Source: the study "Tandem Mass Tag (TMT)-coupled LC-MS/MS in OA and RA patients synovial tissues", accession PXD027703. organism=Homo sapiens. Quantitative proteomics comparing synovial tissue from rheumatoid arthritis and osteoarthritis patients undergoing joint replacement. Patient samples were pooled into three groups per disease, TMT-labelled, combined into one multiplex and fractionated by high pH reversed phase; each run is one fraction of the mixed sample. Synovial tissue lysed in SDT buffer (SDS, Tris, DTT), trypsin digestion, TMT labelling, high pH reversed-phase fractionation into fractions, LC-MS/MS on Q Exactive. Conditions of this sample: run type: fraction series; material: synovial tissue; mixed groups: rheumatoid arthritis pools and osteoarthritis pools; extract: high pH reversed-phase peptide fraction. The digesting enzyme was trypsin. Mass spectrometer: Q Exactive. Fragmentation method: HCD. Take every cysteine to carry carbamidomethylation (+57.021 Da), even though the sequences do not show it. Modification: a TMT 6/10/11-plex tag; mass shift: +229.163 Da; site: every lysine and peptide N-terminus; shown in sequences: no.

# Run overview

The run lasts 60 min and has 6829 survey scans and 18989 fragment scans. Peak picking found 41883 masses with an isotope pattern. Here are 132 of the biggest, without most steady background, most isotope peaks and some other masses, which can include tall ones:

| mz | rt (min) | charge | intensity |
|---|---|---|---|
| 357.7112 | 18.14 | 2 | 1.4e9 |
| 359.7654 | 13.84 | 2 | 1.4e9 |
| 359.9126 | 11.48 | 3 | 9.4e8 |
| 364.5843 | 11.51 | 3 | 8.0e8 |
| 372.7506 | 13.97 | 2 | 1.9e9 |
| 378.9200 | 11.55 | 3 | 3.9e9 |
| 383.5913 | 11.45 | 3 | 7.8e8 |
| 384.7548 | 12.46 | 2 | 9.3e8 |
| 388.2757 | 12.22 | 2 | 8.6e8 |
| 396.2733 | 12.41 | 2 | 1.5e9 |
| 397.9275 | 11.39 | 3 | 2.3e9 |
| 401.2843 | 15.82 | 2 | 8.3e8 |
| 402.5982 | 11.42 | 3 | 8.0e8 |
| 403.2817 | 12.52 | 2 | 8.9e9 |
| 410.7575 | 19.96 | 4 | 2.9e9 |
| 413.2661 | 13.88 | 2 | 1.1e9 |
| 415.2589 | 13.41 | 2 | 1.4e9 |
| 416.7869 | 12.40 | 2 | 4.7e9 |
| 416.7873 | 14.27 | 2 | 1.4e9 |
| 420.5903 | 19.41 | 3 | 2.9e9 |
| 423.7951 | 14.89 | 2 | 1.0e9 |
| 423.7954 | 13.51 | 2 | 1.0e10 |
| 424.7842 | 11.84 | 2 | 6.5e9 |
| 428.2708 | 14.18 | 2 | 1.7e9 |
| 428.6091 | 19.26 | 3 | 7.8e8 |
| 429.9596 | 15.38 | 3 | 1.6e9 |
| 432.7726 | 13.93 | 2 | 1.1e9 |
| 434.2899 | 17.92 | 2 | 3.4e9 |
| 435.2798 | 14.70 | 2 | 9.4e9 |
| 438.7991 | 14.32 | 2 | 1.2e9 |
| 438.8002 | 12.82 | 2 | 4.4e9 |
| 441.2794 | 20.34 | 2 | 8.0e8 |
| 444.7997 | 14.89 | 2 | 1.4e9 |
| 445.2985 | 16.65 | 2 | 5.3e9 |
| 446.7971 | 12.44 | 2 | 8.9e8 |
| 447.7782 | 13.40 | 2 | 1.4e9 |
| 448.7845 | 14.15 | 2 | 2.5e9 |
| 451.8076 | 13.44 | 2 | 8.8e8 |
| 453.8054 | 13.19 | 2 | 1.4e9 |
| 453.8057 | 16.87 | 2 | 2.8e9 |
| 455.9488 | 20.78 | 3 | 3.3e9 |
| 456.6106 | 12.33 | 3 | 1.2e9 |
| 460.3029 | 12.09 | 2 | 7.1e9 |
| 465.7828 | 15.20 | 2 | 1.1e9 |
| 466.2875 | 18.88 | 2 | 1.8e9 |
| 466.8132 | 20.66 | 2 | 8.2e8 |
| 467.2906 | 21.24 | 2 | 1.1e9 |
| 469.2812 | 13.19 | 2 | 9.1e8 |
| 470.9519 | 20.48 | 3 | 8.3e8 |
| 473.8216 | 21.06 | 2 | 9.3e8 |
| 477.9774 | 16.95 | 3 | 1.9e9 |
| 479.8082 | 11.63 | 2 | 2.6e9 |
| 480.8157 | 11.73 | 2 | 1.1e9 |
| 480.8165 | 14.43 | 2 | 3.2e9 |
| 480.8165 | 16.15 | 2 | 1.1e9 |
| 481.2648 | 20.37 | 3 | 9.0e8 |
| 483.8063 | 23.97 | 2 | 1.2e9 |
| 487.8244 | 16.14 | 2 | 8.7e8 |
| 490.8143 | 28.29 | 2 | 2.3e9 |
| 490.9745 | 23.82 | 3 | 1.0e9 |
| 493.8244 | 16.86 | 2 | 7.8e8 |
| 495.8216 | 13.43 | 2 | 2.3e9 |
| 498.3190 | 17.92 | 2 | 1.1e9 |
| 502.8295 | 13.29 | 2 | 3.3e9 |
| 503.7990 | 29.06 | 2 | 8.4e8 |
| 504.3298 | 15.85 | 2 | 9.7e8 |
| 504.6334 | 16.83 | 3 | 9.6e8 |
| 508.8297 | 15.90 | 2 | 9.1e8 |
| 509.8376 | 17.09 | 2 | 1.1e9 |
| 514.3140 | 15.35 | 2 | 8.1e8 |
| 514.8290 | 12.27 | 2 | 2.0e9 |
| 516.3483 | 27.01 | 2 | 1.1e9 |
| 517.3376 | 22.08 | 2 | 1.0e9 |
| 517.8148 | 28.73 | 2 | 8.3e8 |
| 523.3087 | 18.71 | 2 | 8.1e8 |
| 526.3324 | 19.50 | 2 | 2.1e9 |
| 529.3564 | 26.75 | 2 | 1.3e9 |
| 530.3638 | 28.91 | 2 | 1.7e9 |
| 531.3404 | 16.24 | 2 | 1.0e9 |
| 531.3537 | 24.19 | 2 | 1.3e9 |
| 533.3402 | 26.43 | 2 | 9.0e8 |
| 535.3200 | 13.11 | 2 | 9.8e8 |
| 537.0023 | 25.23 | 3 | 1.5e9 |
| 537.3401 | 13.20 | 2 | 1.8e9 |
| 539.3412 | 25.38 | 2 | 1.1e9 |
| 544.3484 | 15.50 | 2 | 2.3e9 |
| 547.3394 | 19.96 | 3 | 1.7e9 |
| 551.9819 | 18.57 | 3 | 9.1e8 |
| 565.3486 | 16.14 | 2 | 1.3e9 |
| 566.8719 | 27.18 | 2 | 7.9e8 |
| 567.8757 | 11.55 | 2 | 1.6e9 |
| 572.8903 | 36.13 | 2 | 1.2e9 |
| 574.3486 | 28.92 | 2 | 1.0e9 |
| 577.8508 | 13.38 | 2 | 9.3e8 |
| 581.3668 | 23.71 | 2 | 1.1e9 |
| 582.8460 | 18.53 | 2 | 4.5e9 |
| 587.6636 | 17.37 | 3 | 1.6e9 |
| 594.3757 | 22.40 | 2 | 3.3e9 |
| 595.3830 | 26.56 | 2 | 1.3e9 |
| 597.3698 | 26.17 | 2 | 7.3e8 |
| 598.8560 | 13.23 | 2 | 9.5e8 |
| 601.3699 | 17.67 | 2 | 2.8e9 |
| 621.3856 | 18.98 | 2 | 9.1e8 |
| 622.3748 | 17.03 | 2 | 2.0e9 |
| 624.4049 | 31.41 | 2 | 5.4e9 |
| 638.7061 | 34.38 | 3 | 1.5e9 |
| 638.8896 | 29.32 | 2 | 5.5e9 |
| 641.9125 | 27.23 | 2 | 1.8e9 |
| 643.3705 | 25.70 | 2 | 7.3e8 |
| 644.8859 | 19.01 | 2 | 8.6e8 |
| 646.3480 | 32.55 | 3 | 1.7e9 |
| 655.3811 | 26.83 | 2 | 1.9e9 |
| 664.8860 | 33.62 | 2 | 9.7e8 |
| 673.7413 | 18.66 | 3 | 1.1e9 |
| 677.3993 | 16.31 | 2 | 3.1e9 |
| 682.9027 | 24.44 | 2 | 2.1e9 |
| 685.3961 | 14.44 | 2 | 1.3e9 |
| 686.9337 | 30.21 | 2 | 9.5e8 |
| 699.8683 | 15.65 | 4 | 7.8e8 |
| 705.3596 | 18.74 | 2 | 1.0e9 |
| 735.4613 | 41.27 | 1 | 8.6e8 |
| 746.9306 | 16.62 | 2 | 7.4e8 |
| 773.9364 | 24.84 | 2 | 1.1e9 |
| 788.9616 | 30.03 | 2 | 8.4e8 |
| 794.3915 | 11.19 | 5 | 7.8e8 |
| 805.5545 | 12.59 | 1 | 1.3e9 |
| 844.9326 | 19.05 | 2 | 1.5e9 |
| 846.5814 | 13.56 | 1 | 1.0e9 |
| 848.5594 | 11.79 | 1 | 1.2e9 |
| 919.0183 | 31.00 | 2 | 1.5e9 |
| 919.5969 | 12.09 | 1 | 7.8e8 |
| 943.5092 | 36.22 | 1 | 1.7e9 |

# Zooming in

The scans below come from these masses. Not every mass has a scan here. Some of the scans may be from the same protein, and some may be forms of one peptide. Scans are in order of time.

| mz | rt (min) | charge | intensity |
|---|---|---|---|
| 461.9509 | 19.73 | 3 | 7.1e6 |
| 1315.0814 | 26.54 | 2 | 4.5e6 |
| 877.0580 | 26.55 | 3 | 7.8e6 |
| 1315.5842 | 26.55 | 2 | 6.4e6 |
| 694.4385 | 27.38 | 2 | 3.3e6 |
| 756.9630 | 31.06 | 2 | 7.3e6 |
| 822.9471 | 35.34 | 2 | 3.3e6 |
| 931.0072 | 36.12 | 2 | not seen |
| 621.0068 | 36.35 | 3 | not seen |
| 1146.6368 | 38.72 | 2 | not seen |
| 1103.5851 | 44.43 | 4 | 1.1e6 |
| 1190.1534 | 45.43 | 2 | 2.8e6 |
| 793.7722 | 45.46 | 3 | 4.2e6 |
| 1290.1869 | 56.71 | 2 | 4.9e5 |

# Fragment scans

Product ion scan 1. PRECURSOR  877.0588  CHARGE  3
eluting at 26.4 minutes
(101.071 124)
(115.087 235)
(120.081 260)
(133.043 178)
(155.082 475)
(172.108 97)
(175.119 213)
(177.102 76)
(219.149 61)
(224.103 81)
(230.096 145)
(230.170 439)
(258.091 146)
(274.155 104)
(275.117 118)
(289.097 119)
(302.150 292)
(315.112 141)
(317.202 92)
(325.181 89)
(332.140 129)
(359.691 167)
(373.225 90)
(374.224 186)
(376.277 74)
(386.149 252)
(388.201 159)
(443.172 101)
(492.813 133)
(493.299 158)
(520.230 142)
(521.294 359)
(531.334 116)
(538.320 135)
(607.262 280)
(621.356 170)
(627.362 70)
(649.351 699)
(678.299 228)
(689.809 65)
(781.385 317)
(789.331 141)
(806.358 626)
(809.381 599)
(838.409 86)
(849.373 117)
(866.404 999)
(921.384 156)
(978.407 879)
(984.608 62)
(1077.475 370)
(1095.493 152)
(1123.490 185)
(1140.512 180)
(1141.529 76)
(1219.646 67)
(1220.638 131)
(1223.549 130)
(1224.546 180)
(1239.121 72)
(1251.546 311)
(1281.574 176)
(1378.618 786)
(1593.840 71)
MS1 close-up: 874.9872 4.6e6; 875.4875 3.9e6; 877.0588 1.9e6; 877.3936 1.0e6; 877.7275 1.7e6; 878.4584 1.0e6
Explained peaks:
101.071	Imm-Q
120.081	Imm-F
133.043	Imm-C(cam)
155.082	int GP
175.119	y_1
230.096	int PC-CO
230.170	intact tag
258.091	int PC
289.097	int QC
302.150	int PGF
315.112	int CGP
374.224	b_2
386.149	int PCQ
443.172	int QCGP
493.299	a_3
520.230	y_4
521.294	b_3
607.262	y_5
621.356	a_4
649.351	b_4
678.299	y_6
689.809	y_13++
781.385	a_5
789.331	y_7-NH3
806.358	y_7
809.381	b_5
838.409	a_6
849.373	b_6-NH3
866.404	b_6
921.384	y_8
978.407	y_9
1077.475	y_10
1095.493	a_8
1123.490	b_8
1223.549	a_9
1224.546	y_11
1251.546	b_9
1281.574	y_12
1378.618	y_13
Interpretation: GSFQCGPCQPGFVGDQASGCQR - 0.99

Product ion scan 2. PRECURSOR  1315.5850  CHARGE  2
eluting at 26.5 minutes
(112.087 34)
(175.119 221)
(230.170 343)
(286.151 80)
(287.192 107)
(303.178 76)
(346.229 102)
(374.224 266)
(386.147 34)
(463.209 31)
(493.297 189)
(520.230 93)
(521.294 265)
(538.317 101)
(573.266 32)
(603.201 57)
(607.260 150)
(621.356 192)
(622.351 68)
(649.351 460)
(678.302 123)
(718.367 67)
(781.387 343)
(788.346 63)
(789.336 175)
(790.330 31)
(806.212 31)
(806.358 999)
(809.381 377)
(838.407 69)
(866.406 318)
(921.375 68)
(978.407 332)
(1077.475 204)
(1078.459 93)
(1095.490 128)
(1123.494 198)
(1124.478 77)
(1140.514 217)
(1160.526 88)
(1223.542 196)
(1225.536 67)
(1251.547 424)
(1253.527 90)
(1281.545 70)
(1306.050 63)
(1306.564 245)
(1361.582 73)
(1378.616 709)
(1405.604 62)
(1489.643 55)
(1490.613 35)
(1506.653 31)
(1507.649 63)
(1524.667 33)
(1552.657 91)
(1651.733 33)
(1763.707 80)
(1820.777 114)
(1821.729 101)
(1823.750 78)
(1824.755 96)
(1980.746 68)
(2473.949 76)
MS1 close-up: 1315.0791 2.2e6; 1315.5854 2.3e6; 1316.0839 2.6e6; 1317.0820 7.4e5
Explained peaks:
112.087	Imm-R-NH3
175.119	y_1
230.170	intact tag
286.151	y_2-NH3
287.192	b_1
303.178	y_2
346.229	a_2
374.224	b_2
386.147	int PCQ
463.209	y_3
493.297	a_3
520.230	y_4
521.294	b_3
573.266	int PGFVGD
607.260	y_5
621.356	a_4
649.351	b_4
678.302	y_6
781.387	a_5
788.346	y_7-H2O
789.336	y_7-NH3
806.358	y_7
809.381	b_5
838.407	a_6
866.406	b_6
921.375	y_8
978.407	y_9
1077.475	y_10
1095.490	a_8
1123.494	b_8
1251.547	b_9
1306.564	parent-NH3++
1361.582	y_13-NH3
1378.616	y_13
1405.604	b_11
1489.643	y_14-NH3
1820.777	y_17
Interpretation: GSFQCGPCQPGFVGDQASGCQR via the M+1 peak - 0.99

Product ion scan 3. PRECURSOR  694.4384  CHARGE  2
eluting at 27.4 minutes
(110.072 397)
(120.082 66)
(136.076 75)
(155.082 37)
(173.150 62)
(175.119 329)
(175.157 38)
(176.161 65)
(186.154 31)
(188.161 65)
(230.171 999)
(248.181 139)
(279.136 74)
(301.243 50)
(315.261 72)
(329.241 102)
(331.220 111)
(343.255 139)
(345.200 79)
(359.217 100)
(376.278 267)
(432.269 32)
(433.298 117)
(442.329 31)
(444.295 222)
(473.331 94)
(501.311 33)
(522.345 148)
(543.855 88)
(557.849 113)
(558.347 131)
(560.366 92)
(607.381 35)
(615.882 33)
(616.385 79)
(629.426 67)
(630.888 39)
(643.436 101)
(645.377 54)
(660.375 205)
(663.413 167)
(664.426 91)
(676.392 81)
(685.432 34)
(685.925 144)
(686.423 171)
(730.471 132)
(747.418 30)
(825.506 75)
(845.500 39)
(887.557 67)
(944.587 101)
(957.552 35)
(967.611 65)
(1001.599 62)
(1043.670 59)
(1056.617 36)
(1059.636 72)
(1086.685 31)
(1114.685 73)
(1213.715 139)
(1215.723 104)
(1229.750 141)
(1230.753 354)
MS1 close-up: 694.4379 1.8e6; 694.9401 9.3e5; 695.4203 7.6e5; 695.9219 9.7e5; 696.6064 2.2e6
Explained peaks:
175.119	y_1
230.171	intact tag
345.200	b_1
444.295	y_4
501.311	b_5++
522.345	y_7++
557.849	b_6++
558.347	b_6++ iso1
607.381	b_7++
685.432	parent-H2O++
685.925	parent-NH3++
686.423	y_6
944.587	b_4
1001.599	b_5
1043.670	y_7
1114.685	b_6
Interpretation: DKLEGLVR - 0.90

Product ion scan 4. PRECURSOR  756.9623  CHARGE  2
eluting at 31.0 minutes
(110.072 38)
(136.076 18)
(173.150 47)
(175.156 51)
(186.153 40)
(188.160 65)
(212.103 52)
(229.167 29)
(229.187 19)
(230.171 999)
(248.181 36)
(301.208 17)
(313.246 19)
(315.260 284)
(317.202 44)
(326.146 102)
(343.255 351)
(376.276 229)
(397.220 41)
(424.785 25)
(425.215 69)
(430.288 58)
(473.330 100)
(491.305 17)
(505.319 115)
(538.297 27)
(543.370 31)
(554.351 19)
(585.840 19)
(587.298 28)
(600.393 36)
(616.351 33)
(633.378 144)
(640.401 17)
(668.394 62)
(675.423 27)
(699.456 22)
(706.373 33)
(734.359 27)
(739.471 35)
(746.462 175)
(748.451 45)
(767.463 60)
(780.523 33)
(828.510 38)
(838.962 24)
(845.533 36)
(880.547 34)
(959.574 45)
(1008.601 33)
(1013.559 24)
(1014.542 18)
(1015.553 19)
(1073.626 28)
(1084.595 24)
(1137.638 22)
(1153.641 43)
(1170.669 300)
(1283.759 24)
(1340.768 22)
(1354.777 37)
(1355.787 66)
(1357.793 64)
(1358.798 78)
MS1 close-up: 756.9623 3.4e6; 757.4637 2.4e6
Explained peaks:
212.103	int PN
230.171	intact tag
315.260	a_1
326.146	int PNN
343.255	b_1
376.276	y_1
425.215	int PNNV
505.319	y_2
538.297	int PNNVL
554.351	b_3
585.840	y_8++
616.351	y_3-NH3
633.378	y_3
640.401	a_4
668.394	b_4
739.471	a_5
746.462	y_4
748.451	parent-NH3++
767.463	b_5
828.510	y_5-NH3
845.533	y_5
880.547	b_6
959.574	y_6
1008.601	b_7
1073.626	y_7
1137.638	b_8
1153.641	y_8-NH3
1170.669	y_8
Interpretation: LPNNVLQEK - 0.99

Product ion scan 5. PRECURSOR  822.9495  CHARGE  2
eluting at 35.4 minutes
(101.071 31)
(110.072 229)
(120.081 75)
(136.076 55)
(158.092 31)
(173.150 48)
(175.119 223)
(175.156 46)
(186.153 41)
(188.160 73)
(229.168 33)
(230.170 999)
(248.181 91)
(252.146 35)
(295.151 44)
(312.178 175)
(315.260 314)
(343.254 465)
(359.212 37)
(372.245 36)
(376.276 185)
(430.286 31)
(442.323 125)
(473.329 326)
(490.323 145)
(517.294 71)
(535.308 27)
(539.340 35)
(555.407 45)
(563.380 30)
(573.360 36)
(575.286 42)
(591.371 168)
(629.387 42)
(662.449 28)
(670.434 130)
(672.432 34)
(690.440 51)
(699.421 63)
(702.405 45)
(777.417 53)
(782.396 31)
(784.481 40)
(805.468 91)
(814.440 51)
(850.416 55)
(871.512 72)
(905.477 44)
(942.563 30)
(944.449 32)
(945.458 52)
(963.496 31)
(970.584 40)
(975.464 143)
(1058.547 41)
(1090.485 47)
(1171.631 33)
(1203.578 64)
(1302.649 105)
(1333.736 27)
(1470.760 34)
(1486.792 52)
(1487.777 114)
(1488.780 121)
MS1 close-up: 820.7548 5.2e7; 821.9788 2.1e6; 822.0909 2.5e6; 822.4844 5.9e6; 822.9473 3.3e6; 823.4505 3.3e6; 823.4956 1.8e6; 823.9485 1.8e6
Explained peaks:
110.072	Imm-H
120.081	Imm-F
158.092	y_1-NH3
175.119	y_1
230.170	intact tag
295.151	y_2-NH3
312.178	y_2
315.260	a_1
343.254	b_1
442.323	b_2
555.407	b_3
670.434	b_4
784.481	b_5
814.440	parent-NH3++
871.512	b_6
970.584	b_7
975.464	y_8
1090.485	y_9
1203.578	y_10
1302.649	y_11
Interpretation: IVLDNSVFSEHR - 0.99

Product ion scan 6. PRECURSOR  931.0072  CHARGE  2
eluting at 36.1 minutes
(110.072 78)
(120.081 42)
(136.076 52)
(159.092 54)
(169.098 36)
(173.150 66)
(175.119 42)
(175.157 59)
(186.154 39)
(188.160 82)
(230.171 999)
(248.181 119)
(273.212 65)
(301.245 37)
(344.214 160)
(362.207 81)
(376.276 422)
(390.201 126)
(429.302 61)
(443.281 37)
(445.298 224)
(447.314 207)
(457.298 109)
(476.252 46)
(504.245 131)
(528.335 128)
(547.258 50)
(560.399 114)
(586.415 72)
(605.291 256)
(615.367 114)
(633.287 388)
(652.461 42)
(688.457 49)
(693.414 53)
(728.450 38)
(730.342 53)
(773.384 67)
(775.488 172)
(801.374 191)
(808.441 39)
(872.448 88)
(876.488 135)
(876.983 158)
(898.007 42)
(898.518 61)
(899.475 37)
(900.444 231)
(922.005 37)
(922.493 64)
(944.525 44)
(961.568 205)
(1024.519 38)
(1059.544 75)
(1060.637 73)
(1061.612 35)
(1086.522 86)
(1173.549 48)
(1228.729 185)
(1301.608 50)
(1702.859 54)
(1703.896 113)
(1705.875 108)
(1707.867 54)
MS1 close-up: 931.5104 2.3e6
Explained peaks:
159.092	Imm-W
169.098	int PA
230.171	intact tag
362.207	a_1
376.276	y_1
390.201	b_1
429.302	y_2-H2O
447.314	y_2
476.252	a_2
504.245	b_2
560.399	y_3
605.291	a_3
633.287	b_3
688.457	y_4
730.342	b_4
773.384	a_5
775.488	y_5
801.374	b_5
872.448	a_6
900.444	b_6
922.005	parent-H2O++
922.493	parent-NH3++
961.568	y_6
1060.637	y_7
1086.522	b_7
1173.549	b_8
1228.729	y_9
1301.608	b_9
Interpretation: CNEPAVWSQLAK - 0.99

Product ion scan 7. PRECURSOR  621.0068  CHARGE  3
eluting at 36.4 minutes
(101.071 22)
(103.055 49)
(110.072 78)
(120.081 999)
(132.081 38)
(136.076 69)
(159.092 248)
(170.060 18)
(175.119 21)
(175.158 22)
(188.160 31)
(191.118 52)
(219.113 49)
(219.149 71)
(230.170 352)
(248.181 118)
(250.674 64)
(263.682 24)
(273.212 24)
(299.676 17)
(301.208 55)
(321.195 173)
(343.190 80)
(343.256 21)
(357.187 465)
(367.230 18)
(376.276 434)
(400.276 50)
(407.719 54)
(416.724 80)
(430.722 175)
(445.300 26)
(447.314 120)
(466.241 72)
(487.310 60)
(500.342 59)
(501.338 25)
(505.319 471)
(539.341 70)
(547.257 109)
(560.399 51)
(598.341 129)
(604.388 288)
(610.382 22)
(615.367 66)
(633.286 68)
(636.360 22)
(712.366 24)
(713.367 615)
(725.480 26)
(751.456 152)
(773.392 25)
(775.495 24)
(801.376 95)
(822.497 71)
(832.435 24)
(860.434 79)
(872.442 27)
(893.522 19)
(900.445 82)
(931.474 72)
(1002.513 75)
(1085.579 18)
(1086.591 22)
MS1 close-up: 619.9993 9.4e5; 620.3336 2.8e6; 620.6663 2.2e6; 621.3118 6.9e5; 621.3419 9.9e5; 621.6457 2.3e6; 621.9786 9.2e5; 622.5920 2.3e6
The same neutral mass as scan 6, in a different charge state and at about the same time. Recurring here: that scan's b_3, b_5, b_6, y_1, y_2, y_3 and y_5.
Explained peaks:
101.071	Imm-Q
159.092	Imm-W
230.170	intact tag
376.276	y_1
447.314	y_2
560.399	y_3
633.286	b_3
775.495	y_5
801.376	b_5
900.445	b_6
Interpretation: CNEPAVWSQLAK - 0.99

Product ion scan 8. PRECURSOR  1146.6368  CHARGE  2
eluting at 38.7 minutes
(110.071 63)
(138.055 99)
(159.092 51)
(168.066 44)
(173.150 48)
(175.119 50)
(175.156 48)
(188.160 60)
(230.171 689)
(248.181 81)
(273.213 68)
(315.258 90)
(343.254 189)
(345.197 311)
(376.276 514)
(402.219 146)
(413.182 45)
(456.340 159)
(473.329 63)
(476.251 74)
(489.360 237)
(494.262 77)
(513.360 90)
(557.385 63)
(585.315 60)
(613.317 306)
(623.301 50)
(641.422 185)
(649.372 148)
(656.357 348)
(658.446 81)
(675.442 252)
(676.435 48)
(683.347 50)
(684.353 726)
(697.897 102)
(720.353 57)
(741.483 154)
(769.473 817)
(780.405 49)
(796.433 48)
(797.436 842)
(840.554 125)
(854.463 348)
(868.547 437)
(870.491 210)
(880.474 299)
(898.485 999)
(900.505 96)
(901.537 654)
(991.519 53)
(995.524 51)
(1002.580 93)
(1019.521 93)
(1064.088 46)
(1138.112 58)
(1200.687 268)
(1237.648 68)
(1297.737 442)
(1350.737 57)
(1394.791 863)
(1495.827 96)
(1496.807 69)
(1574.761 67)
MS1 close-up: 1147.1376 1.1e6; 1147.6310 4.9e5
Explained peaks:
159.092	Imm-W
230.171	intact tag
345.197	b_1
376.276	y_1
402.219	b_2
413.182	int PEW
489.360	y_2
494.262	int PPPTT
613.317	b_4
623.301	int PPTTPE
649.372	y_9++
656.357	a_5
675.442	y_3
684.353	b_5
697.897	y_10++
780.405	b_6-NH3
797.436	b_6
870.491	a_7
880.474	b_7-H2O
898.485	b_7
901.537	y_5
1002.580	y_6
1200.687	y_8
1297.737	y_9
1394.791	y_10
1495.827	y_11
Interpretation: DGPNALTPPPTTPEWIK - 0.99

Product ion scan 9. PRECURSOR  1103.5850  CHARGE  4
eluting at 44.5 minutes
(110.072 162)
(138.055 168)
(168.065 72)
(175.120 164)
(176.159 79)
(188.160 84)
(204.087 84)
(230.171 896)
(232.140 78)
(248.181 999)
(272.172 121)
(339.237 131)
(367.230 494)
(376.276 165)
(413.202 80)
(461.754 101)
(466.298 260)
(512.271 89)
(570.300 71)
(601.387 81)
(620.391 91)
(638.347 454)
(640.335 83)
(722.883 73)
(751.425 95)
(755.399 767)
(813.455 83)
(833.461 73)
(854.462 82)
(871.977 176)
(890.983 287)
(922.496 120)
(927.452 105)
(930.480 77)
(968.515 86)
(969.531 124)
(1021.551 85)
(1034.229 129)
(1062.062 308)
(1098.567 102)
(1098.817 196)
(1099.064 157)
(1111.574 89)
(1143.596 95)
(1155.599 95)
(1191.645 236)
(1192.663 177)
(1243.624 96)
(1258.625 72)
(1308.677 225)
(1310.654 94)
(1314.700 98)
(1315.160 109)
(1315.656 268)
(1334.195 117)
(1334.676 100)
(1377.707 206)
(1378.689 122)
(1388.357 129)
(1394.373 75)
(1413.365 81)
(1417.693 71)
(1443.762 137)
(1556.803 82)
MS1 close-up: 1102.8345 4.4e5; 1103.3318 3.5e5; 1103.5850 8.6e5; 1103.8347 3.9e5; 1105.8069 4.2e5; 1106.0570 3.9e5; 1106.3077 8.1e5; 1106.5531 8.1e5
Explained peaks: no ion series assigned
Interpretation: none found

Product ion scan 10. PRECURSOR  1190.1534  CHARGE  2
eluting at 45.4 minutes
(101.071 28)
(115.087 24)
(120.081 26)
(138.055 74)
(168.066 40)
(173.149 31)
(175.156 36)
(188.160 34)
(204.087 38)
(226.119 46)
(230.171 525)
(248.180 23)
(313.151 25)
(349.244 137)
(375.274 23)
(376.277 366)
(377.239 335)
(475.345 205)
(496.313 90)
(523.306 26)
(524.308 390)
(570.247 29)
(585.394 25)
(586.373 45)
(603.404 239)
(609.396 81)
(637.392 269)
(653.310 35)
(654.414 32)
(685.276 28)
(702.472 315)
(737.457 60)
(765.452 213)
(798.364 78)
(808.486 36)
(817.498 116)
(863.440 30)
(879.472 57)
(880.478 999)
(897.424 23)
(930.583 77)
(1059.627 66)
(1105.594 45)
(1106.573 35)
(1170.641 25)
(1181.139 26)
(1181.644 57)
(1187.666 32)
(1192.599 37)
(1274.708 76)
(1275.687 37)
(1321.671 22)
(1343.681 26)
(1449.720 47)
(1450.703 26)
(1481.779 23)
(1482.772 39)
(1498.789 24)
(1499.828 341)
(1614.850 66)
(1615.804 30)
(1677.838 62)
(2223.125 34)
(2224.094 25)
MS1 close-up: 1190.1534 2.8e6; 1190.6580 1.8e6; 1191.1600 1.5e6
Explained peaks:
101.071	Imm-Q
120.081	Imm-F
226.119	int PQ
230.171	intact tag
313.151	int PQS
349.244	a_1
376.277	y_1
377.239	b_1
475.345	y_2
496.313	a_2
524.308	b_2
585.394	y_3-H2O
586.373	y_3-NH3
603.404	y_3
609.396	a_3
637.392	b_3
702.472	y_4
737.457	a_4
765.452	b_4
817.498	y_5
880.478	b_5
930.583	y_6
1059.627	y_7
1105.594	b_7
1181.139	parent-H2O++
1181.644	parent-NH3++
1274.708	y_9
1449.720	b_10
1499.828	y_11
1614.850	y_12
1677.838	b_12
Interpretation: FFLQDPQSQELDVQVK - 0.99

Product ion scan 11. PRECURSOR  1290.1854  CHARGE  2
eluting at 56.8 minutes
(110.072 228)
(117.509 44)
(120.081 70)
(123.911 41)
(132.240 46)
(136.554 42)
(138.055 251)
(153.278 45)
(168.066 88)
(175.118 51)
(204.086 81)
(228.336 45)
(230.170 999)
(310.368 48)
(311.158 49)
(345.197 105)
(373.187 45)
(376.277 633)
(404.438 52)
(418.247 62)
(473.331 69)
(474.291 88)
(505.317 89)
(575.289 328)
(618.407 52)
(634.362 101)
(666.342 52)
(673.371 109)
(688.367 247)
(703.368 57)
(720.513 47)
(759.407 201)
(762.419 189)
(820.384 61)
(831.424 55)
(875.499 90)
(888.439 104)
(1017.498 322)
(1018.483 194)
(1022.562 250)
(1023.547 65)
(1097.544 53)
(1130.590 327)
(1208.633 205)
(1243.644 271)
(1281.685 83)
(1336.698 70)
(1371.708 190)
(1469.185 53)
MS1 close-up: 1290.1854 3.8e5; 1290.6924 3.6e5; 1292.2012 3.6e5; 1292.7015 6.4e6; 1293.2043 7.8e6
Explained peaks:
120.081	Imm-F
230.170	intact tag
345.197	b_1
376.277	y_1
418.247	a_2
505.317	y_2
575.289	b_3
634.362	y_3
688.367	b_4
759.407	b_5
762.419	y_4
875.499	y_5
888.439	b_6
1017.498	b_7
1022.562	y_6
1130.590	b_8
1208.633	y_7
1243.644	b_9
1281.685	parent-NH3++
1336.698	y_8
1371.708	b_10
Interpretation: DTELAEELLQWFLQEEK - 0.99

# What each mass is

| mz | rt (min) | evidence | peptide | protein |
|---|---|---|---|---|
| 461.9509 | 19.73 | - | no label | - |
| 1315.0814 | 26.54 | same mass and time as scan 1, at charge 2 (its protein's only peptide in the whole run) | GSFQCGPCQPGFVGDQASGCQR | COMP (rests on one peptide) |
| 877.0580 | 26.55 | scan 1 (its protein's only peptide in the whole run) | GSFQCGPCQPGFVGDQASGCQR | COMP (rests on one peptide) |
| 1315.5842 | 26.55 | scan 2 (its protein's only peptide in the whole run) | GSFQCGPCQPGFVGDQASGCQR via the M+1 peak | COMP (rests on one peptide) |
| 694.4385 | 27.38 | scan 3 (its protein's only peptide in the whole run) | DKLEGLVR | DGLUCY (rests on one peptide) |
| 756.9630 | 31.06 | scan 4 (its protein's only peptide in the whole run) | LPNNVLQEK | AFM (rests on one peptide) |
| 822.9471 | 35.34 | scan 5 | IVLDNSVFSEHR | CLTC (or a close relative) |
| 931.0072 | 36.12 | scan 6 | CNEPAVWSQLAK | CLTC |
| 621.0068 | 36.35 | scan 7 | CNEPAVWSQLAK | CLTC |
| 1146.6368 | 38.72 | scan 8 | DGPNALTPPPTTPEWIK | ATP1A1 |
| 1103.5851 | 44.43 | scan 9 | no label | - |
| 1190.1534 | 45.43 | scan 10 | FFLQDPQSQELDVQVK | ESYT1 |
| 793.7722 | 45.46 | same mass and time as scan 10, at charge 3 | FFLQDPQSQELDVQVK | ESYT1 |
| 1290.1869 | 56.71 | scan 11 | DTELAEELLQWFLQEEK | CLTC |

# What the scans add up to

- Scans 5, 6, 7 and 11: 3 peptides of Clathrin heavy chain 1 (CLTC, Q00610). These scans cover residues 1011-1022, 1102-1113 and 1546-1562 of its 1675 residues. 1 of the peptides could also come from a close relative.